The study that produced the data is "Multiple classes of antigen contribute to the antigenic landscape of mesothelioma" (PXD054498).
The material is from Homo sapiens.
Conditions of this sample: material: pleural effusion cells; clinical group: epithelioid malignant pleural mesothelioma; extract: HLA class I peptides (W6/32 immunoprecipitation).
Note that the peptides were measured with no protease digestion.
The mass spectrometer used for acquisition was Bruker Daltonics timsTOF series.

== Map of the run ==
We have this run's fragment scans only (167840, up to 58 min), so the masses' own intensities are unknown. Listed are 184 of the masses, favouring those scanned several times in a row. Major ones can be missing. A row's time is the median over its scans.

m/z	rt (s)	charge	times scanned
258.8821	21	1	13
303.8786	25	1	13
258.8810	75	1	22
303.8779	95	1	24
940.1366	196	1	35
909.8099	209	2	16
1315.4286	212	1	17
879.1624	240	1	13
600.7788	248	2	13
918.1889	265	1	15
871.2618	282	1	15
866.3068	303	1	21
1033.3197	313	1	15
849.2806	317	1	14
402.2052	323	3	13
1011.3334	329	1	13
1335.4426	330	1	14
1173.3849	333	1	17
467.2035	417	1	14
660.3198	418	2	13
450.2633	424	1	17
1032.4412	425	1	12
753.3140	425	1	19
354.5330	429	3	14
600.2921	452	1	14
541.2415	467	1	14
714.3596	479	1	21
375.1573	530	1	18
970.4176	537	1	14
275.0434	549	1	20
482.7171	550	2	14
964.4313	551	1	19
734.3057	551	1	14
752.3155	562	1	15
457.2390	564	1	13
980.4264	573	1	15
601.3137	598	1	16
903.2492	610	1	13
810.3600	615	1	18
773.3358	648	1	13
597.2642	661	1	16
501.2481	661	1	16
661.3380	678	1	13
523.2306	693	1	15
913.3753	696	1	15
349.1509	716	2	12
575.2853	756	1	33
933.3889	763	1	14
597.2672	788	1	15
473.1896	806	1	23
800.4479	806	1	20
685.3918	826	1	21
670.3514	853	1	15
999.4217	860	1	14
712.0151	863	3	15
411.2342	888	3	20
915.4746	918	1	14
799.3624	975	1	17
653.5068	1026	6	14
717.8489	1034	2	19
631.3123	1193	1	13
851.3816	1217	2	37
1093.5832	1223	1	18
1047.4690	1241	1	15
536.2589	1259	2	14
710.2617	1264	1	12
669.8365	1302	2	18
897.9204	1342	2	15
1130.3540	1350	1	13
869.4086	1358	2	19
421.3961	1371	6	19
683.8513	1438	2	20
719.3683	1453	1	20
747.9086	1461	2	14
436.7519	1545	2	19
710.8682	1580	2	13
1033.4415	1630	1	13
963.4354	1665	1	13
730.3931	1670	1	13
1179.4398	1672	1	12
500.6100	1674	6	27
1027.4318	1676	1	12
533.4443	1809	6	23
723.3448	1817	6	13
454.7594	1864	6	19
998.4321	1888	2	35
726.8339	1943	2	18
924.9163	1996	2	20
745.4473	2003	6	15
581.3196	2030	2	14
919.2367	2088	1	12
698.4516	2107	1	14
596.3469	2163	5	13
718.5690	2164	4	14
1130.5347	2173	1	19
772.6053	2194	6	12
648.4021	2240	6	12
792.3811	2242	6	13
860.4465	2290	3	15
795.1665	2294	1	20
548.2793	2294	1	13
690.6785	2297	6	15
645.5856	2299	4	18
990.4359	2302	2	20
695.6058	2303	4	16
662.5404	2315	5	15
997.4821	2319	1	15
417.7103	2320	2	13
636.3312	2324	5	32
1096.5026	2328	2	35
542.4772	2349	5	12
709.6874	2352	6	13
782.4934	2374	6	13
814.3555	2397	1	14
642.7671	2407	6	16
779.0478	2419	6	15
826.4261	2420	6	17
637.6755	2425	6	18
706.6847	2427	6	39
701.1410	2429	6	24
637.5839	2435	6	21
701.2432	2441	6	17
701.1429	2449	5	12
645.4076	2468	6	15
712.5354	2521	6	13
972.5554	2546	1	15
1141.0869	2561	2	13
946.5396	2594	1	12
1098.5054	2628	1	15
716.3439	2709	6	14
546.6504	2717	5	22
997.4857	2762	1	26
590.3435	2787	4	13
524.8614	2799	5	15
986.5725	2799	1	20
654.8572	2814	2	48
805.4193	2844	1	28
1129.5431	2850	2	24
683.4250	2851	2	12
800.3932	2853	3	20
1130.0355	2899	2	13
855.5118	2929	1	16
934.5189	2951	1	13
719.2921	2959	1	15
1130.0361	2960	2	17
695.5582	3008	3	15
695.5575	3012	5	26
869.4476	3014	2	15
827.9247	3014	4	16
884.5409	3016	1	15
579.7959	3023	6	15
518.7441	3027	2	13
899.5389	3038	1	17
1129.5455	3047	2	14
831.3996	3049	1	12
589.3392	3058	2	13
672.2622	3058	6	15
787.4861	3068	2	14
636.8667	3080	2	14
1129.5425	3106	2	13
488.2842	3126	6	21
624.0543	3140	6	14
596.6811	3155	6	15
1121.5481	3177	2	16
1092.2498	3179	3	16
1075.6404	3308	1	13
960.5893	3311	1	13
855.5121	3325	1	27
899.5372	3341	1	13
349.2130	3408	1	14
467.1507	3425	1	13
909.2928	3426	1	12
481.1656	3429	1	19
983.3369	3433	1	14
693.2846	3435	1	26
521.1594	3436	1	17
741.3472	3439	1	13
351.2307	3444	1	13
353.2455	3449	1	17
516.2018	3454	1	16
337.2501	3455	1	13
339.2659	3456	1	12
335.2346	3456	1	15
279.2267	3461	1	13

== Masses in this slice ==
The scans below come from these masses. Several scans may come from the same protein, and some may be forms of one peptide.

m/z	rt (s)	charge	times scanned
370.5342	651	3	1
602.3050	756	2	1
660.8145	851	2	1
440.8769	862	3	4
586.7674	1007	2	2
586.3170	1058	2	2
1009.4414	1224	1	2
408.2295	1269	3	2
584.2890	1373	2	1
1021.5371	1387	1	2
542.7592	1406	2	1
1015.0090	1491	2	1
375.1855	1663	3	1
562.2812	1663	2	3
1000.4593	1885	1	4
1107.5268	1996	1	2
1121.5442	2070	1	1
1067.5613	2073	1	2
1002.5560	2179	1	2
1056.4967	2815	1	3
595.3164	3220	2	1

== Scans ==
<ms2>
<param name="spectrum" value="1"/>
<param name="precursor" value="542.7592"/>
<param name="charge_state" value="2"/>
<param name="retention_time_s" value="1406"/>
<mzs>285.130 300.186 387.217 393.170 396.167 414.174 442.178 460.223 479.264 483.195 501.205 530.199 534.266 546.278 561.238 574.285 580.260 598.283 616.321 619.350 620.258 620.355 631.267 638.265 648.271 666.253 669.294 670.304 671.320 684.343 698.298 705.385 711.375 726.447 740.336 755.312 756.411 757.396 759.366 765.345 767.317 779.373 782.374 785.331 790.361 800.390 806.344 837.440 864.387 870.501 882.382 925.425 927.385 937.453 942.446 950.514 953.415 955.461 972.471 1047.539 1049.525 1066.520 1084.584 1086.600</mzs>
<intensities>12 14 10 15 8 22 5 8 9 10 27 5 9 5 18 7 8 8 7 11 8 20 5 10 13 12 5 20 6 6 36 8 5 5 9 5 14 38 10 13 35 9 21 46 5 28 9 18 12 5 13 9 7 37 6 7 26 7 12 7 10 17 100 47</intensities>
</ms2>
Suggested sequence: FHEFHSPAL
Match confidence: very high
Explained peaks:
  285.130 b2
  300.186 y3
  387.217 y4
  393.170 b6++
  396.167 b3-H2O
  414.174 b3
  460.223 y8-H2O++
  501.205 int EFHS
  561.238 b4
  670.304 a5
  698.298 b5
  767.317 b6-H2O
  782.374 y7-H2O
  785.331 b6
  800.390 y7
  864.387 b7-H2O
  882.382 b7
  925.425 a8
  937.453 y8
  953.415 b8

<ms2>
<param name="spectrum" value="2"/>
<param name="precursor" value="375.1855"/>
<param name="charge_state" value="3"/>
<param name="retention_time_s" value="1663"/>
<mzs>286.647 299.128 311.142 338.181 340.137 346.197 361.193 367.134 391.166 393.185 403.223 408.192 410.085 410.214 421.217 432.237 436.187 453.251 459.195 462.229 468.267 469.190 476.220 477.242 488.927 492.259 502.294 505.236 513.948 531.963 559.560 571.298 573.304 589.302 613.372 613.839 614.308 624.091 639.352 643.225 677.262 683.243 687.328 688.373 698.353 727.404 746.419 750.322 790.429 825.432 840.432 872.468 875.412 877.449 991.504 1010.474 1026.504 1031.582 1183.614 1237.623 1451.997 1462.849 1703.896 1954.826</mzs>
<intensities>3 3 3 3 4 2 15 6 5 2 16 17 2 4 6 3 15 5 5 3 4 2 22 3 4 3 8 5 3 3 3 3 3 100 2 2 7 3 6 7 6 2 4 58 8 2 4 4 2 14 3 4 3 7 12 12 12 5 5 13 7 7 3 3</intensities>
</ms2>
Suggested sequence: PSNHVIDRW
Match confidence: high
Explained peaks:
  286.647 y4-NH3++
  299.128 b3
  361.193 y2
  408.192 a4
  436.187 b4
  459.195 y3-NH3
  476.220 y3
  505.236 y8-NH3++
  571.298 y4-H2O
  589.302 y4
  688.373 y5
  825.432 y6
  1026.504 y8

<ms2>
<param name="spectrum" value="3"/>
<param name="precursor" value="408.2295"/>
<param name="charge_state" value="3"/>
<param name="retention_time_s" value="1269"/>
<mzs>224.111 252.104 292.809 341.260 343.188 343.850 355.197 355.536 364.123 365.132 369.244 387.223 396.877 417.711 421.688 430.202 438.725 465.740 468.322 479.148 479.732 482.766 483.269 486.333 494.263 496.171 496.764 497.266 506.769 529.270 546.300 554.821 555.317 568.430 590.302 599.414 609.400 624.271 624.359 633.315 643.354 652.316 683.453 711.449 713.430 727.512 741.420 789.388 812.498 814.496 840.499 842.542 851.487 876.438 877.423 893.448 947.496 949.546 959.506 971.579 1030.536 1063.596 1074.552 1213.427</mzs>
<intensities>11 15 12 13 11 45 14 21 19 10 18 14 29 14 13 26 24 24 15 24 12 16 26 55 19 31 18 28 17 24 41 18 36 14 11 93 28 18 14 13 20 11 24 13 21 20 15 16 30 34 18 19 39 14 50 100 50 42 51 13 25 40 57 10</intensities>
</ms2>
Suggested sequence: NHEDKIRVVL
Match confidence: very high
Explained peaks:
  224.111 a2
  252.104 b2
  364.123 b3-NH3
  365.132 b3-NH3 iso1
  438.725 b7-NH3++
  468.322 y4-H2O
  479.148 b4-NH3
  486.333 y4
  496.171 b4
  496.764 b8++
  546.300 b9++
  554.821 y9++
  599.414 y5
  624.271 b5
  727.512 y6
  842.542 y7
  876.438 b7-NH3
  893.448 b7
  971.579 y8
  1074.552 b9-NH3

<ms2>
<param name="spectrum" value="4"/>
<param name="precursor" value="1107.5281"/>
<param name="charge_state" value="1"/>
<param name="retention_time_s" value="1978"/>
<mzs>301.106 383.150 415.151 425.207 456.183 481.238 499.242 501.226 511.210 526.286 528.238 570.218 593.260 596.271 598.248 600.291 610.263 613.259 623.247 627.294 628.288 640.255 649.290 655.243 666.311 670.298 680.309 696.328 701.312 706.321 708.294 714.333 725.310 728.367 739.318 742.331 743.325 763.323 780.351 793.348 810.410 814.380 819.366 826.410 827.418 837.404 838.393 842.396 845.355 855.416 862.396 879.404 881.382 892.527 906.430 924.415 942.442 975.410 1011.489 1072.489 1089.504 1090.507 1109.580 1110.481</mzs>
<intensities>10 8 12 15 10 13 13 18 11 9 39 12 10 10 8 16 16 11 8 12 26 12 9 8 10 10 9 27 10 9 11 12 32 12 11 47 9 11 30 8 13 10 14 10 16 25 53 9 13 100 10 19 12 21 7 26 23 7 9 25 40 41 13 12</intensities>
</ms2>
Suggested sequence: EVVNGENLSF
Match confidence: very high
Explained peaks:
  415.151 int NGEN
  481.238 b5-H2O
  499.242 b5
  600.291 a6
  610.263 b6-H2O
  628.288 b6
  649.290 y6-NH3
  666.311 y6
  714.333 a7
  725.310 b7-NH3
  742.331 b7
  743.325 b7 iso1
  763.323 y7-NH3
  780.351 y7
  827.418 a8
  837.404 b8-H2O
  838.393 b8-NH3
  855.416 b8
  862.396 y8-NH3
  879.404 y8
  924.415 b9-H2O
  942.442 b9
  1089.504 precursor-H2O
  1090.507 precursor-NH3

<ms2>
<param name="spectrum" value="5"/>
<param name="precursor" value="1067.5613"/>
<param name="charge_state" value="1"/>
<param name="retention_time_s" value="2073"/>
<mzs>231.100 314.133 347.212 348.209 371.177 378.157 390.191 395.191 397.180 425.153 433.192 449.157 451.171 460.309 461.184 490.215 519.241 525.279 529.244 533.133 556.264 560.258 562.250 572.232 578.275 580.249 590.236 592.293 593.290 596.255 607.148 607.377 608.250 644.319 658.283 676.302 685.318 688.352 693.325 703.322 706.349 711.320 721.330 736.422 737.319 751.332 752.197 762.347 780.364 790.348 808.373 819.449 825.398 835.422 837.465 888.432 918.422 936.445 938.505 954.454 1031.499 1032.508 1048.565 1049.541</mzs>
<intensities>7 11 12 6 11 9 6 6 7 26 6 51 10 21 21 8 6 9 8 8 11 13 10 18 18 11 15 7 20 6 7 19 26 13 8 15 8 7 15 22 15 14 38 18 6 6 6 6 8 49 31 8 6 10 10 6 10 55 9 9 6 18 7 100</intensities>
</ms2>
Suggested sequence: ETTEFLSKL
Match confidence: very high
Explained peaks:
  231.100 b2
  378.157 int TEF
  433.192 a4
  460.309 y4
  461.184 b4
  580.249 a5
  590.236 b5-H2O
  607.377 y5
  608.250 b5
  703.322 b6-H2O
  721.330 b6
  736.422 y6
  780.364 a7
  790.348 b7-H2O
  808.373 b7
  819.449 y7-H2O
  837.465 y7
  918.422 b8-H2O
  936.445 b8
  938.505 y8
  1049.541 precursor-H2O

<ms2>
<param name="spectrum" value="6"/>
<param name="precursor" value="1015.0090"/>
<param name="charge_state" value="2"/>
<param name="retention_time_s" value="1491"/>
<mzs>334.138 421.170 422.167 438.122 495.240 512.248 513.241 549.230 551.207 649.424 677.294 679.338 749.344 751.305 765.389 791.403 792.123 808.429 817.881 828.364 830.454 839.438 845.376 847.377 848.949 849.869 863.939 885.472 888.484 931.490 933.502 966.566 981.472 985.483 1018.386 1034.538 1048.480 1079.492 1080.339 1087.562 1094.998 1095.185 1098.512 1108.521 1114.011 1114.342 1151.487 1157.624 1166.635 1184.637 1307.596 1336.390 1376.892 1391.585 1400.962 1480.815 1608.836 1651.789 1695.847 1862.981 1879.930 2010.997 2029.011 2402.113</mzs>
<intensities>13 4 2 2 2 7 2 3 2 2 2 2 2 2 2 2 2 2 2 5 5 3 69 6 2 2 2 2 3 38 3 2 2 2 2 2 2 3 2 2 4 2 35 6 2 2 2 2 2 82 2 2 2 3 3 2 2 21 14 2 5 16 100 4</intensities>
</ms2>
Suggested sequence: YTLPRQATPGVPAQQSPSM
Match confidence: very high
Explained peaks:
  334.138 y3
  421.170 y4
  512.248 int PAQQS
  549.230 y5
  677.294 y6
  817.881 y16-NH3++
  828.364 y8-NH3
  830.454 b7
  839.438 b16-H2O++
  845.376 y8
  888.484 b17-NH3++
  931.490 b8
  933.502 y18++
  1098.512 y11
  1166.635 b11-H2O
  1184.637 b11
  1480.815 b14
  1608.836 b15
  1651.789 y16
  1695.847 b16
  1862.981 b18-NH3
  1879.930 b18
  2029.011 precursor

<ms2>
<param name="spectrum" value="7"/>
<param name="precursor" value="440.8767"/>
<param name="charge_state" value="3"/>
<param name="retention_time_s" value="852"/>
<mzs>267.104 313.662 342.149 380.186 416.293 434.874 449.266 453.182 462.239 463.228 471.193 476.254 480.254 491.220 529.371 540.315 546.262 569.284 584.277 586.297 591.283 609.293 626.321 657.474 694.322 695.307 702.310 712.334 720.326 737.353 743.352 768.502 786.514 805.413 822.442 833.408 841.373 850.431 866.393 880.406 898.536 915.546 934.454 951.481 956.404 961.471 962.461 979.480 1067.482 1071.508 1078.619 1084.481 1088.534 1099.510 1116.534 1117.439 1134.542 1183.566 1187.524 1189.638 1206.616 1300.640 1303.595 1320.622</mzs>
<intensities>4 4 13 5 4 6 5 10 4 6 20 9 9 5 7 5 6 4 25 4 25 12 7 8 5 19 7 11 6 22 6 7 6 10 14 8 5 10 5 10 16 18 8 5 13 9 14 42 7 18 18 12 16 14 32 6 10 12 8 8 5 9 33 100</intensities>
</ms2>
Suggested sequence: HVKDEQIEHW
Match confidence: very high
Explained peaks:
  267.104 int EH
  342.149 y2
  380.186 int IEH
  434.874 precursor-H2O+++
  453.182 y3-H2O
  462.239 b4-H2O
  463.228 b4-NH3
  471.193 y3
  480.254 b4
  584.277 y4
  591.283 b5-H2O
  609.293 b5
  694.322 y5-H2O
  695.307 y5-NH3
  712.334 y5
  720.326 b6-NH3
  737.353 b6
  822.442 a7
  833.408 b7-NH3
  841.373 y6
  850.431 b7
  951.481 a8
  956.404 y7
  961.471 b8-H2O
  962.461 b8-NH3
  979.480 b8
  1067.482 y8-NH3
  1084.481 y8
  1088.534 a9
  1099.510 b9-NH3
  1116.534 b9
  1183.566 y9
  1320.622 precursor

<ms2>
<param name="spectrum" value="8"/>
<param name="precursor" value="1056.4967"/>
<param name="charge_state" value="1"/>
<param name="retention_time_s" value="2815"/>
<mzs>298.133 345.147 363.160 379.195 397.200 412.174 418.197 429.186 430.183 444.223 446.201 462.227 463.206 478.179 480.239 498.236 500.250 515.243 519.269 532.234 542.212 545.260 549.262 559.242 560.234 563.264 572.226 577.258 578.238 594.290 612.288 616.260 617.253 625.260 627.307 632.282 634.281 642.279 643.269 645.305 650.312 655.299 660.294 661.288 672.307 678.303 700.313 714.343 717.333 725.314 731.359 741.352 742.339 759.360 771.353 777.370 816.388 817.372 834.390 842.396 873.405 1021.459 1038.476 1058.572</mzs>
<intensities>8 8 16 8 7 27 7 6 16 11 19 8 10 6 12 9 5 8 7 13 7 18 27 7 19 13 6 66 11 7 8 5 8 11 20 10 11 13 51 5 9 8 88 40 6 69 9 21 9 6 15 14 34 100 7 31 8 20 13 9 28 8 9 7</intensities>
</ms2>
Suggested sequence: DVTNFTVGGF
Match confidence: very high
Explained peaks:
  345.147 int TNF-H2O
  363.160 int TNF
  379.195 y4
  430.183 b4
  462.227 y5-H2O
  480.239 y5
  549.262 a5
  559.242 b5-H2O
  560.234 b5-NH3
  577.258 b5
  627.307 y6
  650.312 a6
  660.294 b6-H2O
  661.288 b6-H2O iso1
  678.303 b6
  741.352 y7
  759.360 b7-H2O
  777.370 b7
  816.388 b8-H2O
  817.372 b8-NH3
  834.390 b8
  842.396 y8
  873.405 b9-H2O
  1038.476 precursor-H2O

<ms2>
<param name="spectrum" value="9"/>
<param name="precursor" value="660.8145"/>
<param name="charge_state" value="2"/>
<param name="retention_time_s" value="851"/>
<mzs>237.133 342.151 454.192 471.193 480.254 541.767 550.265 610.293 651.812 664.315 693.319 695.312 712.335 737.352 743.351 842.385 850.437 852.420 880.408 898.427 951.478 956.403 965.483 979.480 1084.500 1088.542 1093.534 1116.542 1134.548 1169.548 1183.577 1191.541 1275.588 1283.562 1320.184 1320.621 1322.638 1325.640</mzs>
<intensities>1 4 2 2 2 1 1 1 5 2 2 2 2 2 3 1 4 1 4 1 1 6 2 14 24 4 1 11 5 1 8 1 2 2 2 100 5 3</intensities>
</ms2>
Same neutral mass as scan 7, in a different charge state and at about the same time. Shared peaks include that scan's b8, b9, y2, y3, y5, y7, y8 and y9.
Suggested sequence: HVKDEQIEHW
Match confidence: very high
Explained peaks:
  237.133 b2
  342.151 y2
  471.193 y3
  480.254 b4
  550.265 b9-NH3++
  651.812 precursor-H2O++
  695.312 y5-NH3
  712.335 y5
  737.352 b6
  850.437 b7
  951.478 a8
  956.403 y7
  979.480 b8
  1084.500 y8
  1088.542 a9
  1116.542 b9
  1183.577 y9
  1320.621 precursor

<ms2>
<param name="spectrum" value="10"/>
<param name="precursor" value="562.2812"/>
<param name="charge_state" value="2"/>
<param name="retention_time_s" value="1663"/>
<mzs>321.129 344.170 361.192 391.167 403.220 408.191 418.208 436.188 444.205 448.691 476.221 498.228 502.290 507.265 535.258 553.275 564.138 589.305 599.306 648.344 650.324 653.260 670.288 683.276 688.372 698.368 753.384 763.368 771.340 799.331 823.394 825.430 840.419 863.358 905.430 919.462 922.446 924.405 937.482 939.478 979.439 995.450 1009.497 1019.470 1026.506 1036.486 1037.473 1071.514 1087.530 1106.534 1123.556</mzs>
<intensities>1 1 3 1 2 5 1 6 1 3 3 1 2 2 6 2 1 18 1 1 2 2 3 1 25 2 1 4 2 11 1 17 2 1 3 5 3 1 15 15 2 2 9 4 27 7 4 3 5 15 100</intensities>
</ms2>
The same neutral mass as scan 2, in a different charge state and at about the same time. The peaks in common include that scan's b4, y2, y3, y4, y5, y6 and y8.
Suggested sequence: PSNHVIDRW
Match confidence: very high
Explained peaks:
  344.170 y2-NH3
  361.192 y2
  408.191 a4
  436.188 b4
  476.221 y3
  507.265 a5
  535.258 b5
  553.275 precursor-H2O++
  589.305 y4
  648.344 b6
  688.372 y5
  763.368 b7
  825.430 y6
  919.462 b8
  922.446 y7-NH3
  939.478 y7
  1026.506 y8
  1123.556 precursor

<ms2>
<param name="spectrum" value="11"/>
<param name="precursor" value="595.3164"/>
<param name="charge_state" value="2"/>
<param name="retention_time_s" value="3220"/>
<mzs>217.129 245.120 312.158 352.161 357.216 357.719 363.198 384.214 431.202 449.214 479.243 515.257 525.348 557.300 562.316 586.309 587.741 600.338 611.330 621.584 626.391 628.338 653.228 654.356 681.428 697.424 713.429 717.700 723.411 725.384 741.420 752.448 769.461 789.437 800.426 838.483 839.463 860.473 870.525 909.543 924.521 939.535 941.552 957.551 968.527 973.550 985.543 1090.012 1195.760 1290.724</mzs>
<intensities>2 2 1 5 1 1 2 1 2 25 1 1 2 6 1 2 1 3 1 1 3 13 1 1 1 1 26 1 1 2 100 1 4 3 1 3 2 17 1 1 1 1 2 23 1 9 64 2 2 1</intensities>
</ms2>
Suggested sequence: DTIARALPFW
Match confidence: very high
Explained peaks:
  312.158 b3-H2O
  352.161 y2
  431.202 y3-H2O
  449.214 y3
  557.300 b5
  586.309 precursor-H2O++
  600.338 a6
  628.338 b6
  713.429 a7
  723.411 b7-H2O
  741.420 b7
  789.437 y6
  838.483 b8
  860.473 y7
  957.551 a9
  968.527 b9-NH3
  973.550 y8
  985.543 b9

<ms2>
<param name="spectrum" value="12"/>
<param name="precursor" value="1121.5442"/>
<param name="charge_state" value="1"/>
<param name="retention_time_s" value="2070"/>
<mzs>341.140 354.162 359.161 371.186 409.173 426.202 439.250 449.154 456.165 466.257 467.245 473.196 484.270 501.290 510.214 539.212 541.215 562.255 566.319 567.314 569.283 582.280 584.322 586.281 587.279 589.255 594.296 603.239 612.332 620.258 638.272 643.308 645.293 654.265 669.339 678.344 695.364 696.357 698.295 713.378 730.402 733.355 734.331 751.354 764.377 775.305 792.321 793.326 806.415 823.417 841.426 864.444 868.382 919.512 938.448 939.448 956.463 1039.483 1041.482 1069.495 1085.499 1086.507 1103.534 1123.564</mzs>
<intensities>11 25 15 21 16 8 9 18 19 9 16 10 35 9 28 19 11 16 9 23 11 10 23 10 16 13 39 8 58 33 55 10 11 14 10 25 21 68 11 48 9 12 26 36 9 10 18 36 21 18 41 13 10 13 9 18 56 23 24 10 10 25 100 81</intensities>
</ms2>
Suggested sequence: QELLQTQDF
Match confidence: very high
Explained peaks:
  371.186 b3
  409.173 y3
  466.257 b4-H2O
  467.245 b4-NH3
  473.196 int QTQD
  484.270 b4
  510.214 y4
  612.332 b5
  620.258 y5-H2O
  638.272 y5
  695.364 b6-H2O
  696.357 b6-NH3
  713.378 b6
  733.355 y6-H2O
  734.331 y6-NH3
  751.354 y6
  823.417 b7-H2O
  841.426 b7
  864.444 y7
  938.448 b8-H2O
  939.448 b8-NH3
  956.463 b8
  1103.534 precursor-H2O

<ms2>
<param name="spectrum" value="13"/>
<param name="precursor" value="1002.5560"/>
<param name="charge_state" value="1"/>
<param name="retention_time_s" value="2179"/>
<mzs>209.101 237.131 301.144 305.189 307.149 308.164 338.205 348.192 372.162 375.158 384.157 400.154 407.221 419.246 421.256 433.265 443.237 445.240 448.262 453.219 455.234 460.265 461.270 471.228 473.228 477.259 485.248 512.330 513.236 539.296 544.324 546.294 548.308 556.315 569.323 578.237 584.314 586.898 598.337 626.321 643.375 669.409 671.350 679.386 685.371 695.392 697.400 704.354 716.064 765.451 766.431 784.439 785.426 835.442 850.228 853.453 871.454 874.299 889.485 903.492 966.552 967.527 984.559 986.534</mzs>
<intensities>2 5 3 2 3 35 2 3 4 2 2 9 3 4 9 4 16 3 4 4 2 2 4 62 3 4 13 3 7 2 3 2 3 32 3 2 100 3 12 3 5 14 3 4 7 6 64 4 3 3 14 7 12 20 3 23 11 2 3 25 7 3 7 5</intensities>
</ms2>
Suggested sequence: VHAYIISSL
Match confidence: very high
Explained peaks:
  209.101 int HA
  237.131 b2
  308.164 b3
  348.192 int AYI
  372.162 int HAY
  419.246 y4
  443.237 a4
  453.219 b4-H2O
  461.270 int AYII
  471.228 b4
  477.259 int YIIS
  485.248 int HAYI
  556.315 a5
  584.314 b5
  669.409 a6
  679.386 b6-H2O
  695.392 y6
  697.400 b6
  766.431 y7
  784.439 b7
  853.453 b8-H2O
  871.454 b8
  903.492 y8
  984.559 precursor-H2O

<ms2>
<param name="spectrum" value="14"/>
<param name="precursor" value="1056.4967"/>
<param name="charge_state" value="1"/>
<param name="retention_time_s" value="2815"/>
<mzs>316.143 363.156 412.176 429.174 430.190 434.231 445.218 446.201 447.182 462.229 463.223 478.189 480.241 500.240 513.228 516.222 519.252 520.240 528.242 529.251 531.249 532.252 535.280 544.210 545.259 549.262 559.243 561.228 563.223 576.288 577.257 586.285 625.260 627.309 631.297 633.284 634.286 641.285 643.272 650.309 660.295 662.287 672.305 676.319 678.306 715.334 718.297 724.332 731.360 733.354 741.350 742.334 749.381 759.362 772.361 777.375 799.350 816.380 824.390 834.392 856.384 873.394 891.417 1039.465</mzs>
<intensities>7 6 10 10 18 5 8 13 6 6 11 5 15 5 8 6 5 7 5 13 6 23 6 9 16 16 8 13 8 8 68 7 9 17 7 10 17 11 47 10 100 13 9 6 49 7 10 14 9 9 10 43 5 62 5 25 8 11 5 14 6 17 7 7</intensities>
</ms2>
The same precursor as scan 8 and at about the same time. Shared peaks include scan 8's b4, b5, b6, b7, b8, y5, y6 and y7.
Suggested sequence: DVTNFTVGGF
Match confidence: very high
Explained peaks:
  430.190 b4
  462.229 y5-H2O
  480.241 y5
  549.262 a5
  559.243 b5-H2O
  577.257 b5
  627.309 y6
  650.309 a6
  660.295 b6-H2O
  678.306 b6
  741.350 y7
  749.381 a7
  759.362 b7-H2O
  777.375 b7
  816.380 b8-H2O
  824.390 y8-H2O
  834.392 b8
  891.417 b9
  1039.465 precursor-NH3

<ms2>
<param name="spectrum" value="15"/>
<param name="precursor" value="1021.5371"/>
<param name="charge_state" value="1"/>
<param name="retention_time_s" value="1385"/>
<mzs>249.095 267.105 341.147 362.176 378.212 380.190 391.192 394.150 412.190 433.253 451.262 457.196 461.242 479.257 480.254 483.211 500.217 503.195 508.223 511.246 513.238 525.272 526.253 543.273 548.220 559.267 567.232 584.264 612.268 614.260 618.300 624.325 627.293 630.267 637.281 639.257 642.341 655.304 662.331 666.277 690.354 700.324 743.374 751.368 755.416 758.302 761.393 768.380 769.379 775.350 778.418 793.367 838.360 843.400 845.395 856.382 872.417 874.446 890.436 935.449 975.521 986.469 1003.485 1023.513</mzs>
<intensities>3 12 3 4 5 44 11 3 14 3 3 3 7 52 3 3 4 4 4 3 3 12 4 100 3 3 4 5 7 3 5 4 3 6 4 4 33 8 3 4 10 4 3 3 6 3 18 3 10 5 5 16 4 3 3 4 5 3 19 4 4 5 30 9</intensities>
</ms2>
Suggested sequence: EHIVPNAEL
Match confidence: high
Explained peaks:
  267.105 b2
  380.190 b3
  451.262 a4
  461.242 b4-H2O
  479.257 b4
  480.254 b4 iso1
  525.272 y5-H2O
  526.253 y5-NH3
  543.273 y5
  624.325 y6-H2O
  642.341 y6
  690.354 b6
  743.374 b7-H2O
  755.416 y7
  761.393 b7
  872.417 b8-H2O
  890.436 b8

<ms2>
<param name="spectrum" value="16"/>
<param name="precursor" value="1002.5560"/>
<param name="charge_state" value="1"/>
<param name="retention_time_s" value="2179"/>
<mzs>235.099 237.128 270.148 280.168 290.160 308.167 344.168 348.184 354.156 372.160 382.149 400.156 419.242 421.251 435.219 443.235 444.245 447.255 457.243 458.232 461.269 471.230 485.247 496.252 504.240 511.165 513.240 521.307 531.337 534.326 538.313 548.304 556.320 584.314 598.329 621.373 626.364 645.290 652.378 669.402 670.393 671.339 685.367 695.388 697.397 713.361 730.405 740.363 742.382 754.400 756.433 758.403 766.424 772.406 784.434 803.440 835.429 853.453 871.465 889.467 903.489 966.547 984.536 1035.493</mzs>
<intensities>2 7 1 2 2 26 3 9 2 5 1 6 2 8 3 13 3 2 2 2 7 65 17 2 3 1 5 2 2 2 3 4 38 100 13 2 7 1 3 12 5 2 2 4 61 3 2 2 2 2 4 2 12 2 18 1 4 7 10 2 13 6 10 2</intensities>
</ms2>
The same precursor as scan 13 and at about the same time. The peaks in common include scan 13's b5, b6, b7, b8, y4, y6, y7 and y8.
Suggested sequence: VHAYIISSL
Match confidence: very high
Explained peaks:
  237.128 b2
  280.168 a3
  308.167 b3
  348.184 int AYI
  372.160 int HAY
  419.242 y4
  443.235 a4
  444.245 a4 iso1
  461.269 int AYII
  471.230 b4
  485.247 int HAYI
  556.320 a5
  584.314 b5
  669.402 a6
  695.388 y6
  697.397 b6
  756.433 a7
  766.424 y7
  784.434 b7
  853.453 b8-H2O
  871.465 b8
  903.489 y8
  984.536 precursor-H2O

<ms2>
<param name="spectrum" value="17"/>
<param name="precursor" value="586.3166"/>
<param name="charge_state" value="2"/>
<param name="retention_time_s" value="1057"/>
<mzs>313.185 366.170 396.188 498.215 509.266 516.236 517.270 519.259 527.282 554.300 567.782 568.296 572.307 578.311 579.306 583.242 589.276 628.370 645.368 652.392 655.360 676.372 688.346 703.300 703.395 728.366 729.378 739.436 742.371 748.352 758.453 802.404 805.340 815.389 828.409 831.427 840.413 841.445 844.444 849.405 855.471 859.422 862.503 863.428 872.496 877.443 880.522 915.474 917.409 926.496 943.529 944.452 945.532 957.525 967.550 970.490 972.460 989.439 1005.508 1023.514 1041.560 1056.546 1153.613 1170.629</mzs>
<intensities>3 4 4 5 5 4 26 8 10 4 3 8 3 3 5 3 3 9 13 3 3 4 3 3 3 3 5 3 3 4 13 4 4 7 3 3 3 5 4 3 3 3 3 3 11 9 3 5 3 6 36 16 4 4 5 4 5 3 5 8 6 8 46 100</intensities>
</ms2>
Suggested sequence: EVANLKPKSW
Match confidence: high
Explained peaks:
  313.185 int PKS
  396.188 b4-H2O
  509.266 b5-H2O
  517.270 y4
  527.282 b5
  645.368 y5
  758.453 y6
  855.471 y7-NH3
  862.503 b8-H2O
  872.496 y7
  880.522 b8
  926.496 y8-NH3
  943.529 y8
  967.550 b9

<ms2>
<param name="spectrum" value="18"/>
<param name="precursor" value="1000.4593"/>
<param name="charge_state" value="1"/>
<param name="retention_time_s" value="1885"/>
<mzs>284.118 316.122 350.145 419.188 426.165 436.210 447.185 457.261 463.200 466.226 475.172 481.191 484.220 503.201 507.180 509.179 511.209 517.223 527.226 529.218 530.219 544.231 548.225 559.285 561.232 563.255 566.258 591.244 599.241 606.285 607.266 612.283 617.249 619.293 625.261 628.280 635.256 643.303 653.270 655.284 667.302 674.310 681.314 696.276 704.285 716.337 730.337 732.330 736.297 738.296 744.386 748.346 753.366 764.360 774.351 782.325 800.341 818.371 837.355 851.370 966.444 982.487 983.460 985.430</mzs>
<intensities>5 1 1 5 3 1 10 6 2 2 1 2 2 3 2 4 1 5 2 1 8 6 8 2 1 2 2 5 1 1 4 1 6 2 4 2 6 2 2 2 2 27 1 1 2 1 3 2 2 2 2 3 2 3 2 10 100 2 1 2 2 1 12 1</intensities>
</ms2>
Suggested sequence: SIPGEYTSF
Match confidence: high
Explained peaks:
  447.185 int PGEY
  466.226 b5-H2O
  481.191 int EYTS
  517.223 y4
  628.280 y5-H2O
  730.337 b7-H2O
  748.346 b7
  782.325 y7-H2O
  800.341 y7
  982.487 precursor-H2O
  983.460 precursor-NH3

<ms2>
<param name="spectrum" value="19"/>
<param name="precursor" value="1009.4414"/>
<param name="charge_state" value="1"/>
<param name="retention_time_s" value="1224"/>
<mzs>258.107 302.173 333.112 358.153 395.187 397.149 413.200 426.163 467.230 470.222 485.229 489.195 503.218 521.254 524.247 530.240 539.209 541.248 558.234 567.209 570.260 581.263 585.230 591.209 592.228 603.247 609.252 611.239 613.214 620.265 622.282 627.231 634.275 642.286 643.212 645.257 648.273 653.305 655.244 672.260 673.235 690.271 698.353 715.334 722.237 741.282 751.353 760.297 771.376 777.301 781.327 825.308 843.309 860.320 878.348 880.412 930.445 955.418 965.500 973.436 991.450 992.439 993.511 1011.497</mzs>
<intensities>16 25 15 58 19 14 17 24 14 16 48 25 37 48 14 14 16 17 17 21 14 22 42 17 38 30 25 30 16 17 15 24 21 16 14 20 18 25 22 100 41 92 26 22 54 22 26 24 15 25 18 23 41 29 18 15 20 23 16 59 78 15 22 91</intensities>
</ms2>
Suggested sequence: EEVMNSSTL
Match confidence: very high
Explained peaks:
  302.173 y3-H2O
  358.153 b3
  489.195 b4
  521.254 y5
  585.230 b5-H2O
  603.247 b5
  634.275 y6-H2O
  672.260 b6-H2O
  673.235 b6-NH3
  690.271 b6
  751.353 y7
  777.301 b7
  860.320 b8-H2O
  878.348 b8
  880.412 y8
  991.450 precursor-H2O
  992.439 precursor-NH3

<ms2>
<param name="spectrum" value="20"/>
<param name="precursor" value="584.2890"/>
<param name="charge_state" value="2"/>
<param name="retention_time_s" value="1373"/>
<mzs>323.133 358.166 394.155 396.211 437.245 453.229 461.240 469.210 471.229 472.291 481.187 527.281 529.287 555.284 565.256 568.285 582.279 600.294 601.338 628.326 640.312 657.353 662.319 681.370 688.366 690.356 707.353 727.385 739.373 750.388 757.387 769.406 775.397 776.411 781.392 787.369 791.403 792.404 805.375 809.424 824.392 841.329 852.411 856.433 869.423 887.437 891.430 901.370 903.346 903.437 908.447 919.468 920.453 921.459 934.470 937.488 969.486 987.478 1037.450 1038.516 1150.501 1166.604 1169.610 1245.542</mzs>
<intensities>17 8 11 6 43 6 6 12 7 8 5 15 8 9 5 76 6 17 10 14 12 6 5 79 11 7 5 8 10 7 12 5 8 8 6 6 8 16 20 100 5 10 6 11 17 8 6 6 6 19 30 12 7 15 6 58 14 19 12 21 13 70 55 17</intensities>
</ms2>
Suggested sequence: ETQQLMRVY
Match confidence: very high
Explained peaks:
  358.166 int TQQ
  437.245 y3
  469.210 b4-H2O
  529.287 int QLMR
  568.285 y4
  582.279 b5-H2O
  600.294 b5
  681.370 y5
  792.404 y6-NH3
  809.424 y6
  869.423 b7-H2O
  887.437 b7
  920.453 y7-NH3
  937.488 y7
  969.486 b8-NH3
  1038.516 y8

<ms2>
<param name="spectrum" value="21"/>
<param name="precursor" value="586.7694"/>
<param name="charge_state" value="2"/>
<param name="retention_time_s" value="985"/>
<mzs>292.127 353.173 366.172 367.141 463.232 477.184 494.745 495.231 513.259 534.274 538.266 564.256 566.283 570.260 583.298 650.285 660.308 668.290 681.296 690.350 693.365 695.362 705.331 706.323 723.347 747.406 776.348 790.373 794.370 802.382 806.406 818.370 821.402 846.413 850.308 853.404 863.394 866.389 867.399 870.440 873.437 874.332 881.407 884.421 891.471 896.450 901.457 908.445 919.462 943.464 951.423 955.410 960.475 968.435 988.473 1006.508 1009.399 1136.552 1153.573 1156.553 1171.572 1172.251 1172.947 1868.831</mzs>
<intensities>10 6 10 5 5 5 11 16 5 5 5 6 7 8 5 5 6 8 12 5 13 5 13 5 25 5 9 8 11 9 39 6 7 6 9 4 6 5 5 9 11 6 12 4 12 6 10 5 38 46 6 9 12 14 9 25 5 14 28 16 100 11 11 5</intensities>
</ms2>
Suggested sequence: DNHKADISSW
Match confidence: very high
Explained peaks:
  292.127 y2
  367.141 b3
  463.232 y8-H2O++
  495.231 b4
  538.266 a5
  566.283 b5
  660.308 y6-H2O
  681.296 b6
  776.348 b7-H2O
  794.370 b7
  806.406 y7
  863.394 b8-H2O
  881.407 b8
  943.464 y8
  951.423 b9-NH3
  968.435 b9

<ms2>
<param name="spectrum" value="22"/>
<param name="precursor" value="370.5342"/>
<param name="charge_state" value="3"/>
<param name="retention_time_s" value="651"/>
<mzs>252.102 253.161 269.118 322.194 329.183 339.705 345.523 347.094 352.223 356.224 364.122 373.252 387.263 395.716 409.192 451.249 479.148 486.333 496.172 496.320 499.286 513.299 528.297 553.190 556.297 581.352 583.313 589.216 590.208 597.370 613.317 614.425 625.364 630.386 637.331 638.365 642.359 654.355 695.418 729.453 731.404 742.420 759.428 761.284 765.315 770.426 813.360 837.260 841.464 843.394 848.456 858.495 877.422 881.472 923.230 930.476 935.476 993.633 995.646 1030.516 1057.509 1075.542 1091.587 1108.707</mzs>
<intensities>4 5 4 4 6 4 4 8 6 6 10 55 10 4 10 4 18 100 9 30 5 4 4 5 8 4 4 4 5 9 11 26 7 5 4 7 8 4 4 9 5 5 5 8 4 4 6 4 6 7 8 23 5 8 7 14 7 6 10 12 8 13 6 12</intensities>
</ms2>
Compared with scan 3, the neutral mass is about 113.09 Da lighter. Recurring here: scan 3's b2 and b4. Moved by the same mass: that scan's y4 to 373.252 (y3 here), y5 to 486.333 (y4 here), y6 to 614.425 (y5 here), y7 to 729.453 (y6 here), y8 to 858.495 (y7 here).
Suggested sequence: NHEDKIRVV
Match confidence: very high
Explained peaks:
  252.102 b2
  356.224 y3-NH3
  364.122 b3-NH3
  373.252 y3
  479.148 b4-NH3
  486.333 y4
  496.172 b4
  614.425 y5
  729.453 y6
  841.464 y7-NH3
  858.495 y7

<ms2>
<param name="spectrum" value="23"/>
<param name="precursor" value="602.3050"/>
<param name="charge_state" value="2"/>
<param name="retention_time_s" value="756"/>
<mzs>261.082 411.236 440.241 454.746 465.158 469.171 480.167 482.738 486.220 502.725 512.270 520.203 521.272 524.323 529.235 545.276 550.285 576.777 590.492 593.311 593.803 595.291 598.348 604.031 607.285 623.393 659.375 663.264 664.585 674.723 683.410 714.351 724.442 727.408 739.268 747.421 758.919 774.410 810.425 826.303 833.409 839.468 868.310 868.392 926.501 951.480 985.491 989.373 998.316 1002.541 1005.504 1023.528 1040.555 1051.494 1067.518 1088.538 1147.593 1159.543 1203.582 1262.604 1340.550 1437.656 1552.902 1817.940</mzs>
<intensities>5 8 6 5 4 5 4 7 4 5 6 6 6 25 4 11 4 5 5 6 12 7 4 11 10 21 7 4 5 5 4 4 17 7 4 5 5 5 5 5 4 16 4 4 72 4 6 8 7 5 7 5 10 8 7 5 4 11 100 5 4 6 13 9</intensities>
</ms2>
Suggested sequence: YNSDTVLVHR
Match confidence: very high
Explained peaks:
  261.082 b2-NH3
  411.236 y3
  454.746 y8-H2O++
  480.167 b4
  512.270 y9-NH3++
  524.323 y4
  593.311 precursor-H2O++
  593.803 precursor-NH3++
  623.393 y5
  663.264 b6-NH3
  724.442 y6
  839.468 y7
  926.501 y8
  1023.528 y9-NH3
  1040.555 y9

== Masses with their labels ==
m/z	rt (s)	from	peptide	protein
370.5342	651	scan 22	NHEDKIRVV	EHD1
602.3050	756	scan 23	YNSDTVLVHR	KDM1A
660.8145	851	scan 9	HVKDEQIEHW	KDM1A
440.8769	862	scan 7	HVKDEQIEHW	KDM1A
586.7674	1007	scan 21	DNHKADISSW	DUSP1 (or a close relative)
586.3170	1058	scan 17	EVANLKPKSW	SUPT5H
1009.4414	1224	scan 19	EEVMNSSTL	PARP4
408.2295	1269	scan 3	NHEDKIRVVL	EHD1
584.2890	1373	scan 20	ETQQLMRVY	EHD1 (or a close relative)
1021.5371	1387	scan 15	EHIVPNAEL	DUSP1
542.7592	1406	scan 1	FHEFHSPAL	EHD1 (or a close relative)
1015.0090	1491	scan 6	YTLPRQATPGVPAQQSPSM	KDM1A
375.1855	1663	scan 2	PSNHVIDRW	PRMT5
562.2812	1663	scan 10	PSNHVIDRW	PRMT5
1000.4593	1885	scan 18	SIPGEYTSF	PRMT5
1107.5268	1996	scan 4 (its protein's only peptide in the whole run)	EVVNGENLSF	MEDAG (rests on one peptide)
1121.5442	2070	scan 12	QELLQTQDF	EHD1
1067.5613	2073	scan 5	ETTEFLSKL	PARP4
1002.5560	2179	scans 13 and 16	VHAYIISSL	EHD1 (or a close relative)
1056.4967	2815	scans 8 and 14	DVTNFTVGGF	SUPT5H
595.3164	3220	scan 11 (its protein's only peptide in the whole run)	DTIARALPFW	PGAM2 (or a close relative) (rests on one peptide)

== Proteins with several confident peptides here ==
- Scans 1, 3, 12, 13, 16, 20 and 22: 6 peptides of EH domain-containing protein 1 (EHD1, Q9H4M9). These scans cover residues 42-50, 209-218, 225-233, 306-314 and 360-368 of its 534 residues. 3 of the peptides could also come from a close relative.
- Scans 2, 10 and 18: 2 peptides of Protein arginine N-methyltransferase 5 (PRMT5, O14744). These scans cover residues 213-221 and 463-471 of its 637 residues.
- Scans 5 and 19: 2 peptides of Protein mono-ADP-ribosyltransferase PARP4 (PARP4, Q9UKK3). These scans cover residues 251-259 and 422-430 of its 1724 residues.
- Scans 6, 7, 9 and 23: 3 peptides of Lysine-specific histone demethylase 1A (KDM1A, O60341). These scans cover residues 242-251, 422-431 and 834-852 of its 852 residues.
- Scans 8, 14 and 17: 2 peptides of Transcription elongation factor SPT5 (SUPT5H, O00267). These scans cover residues 269-278 and 653-662 of its 1087 residues.
- Scans 15 and 21: 2 peptides of Dual specificity protein phosphatase 1 (DUSP1, P28562). These scans cover residues 63-71 and 227-236 of its 367 residues. 1 of the peptides could also come from a close relative.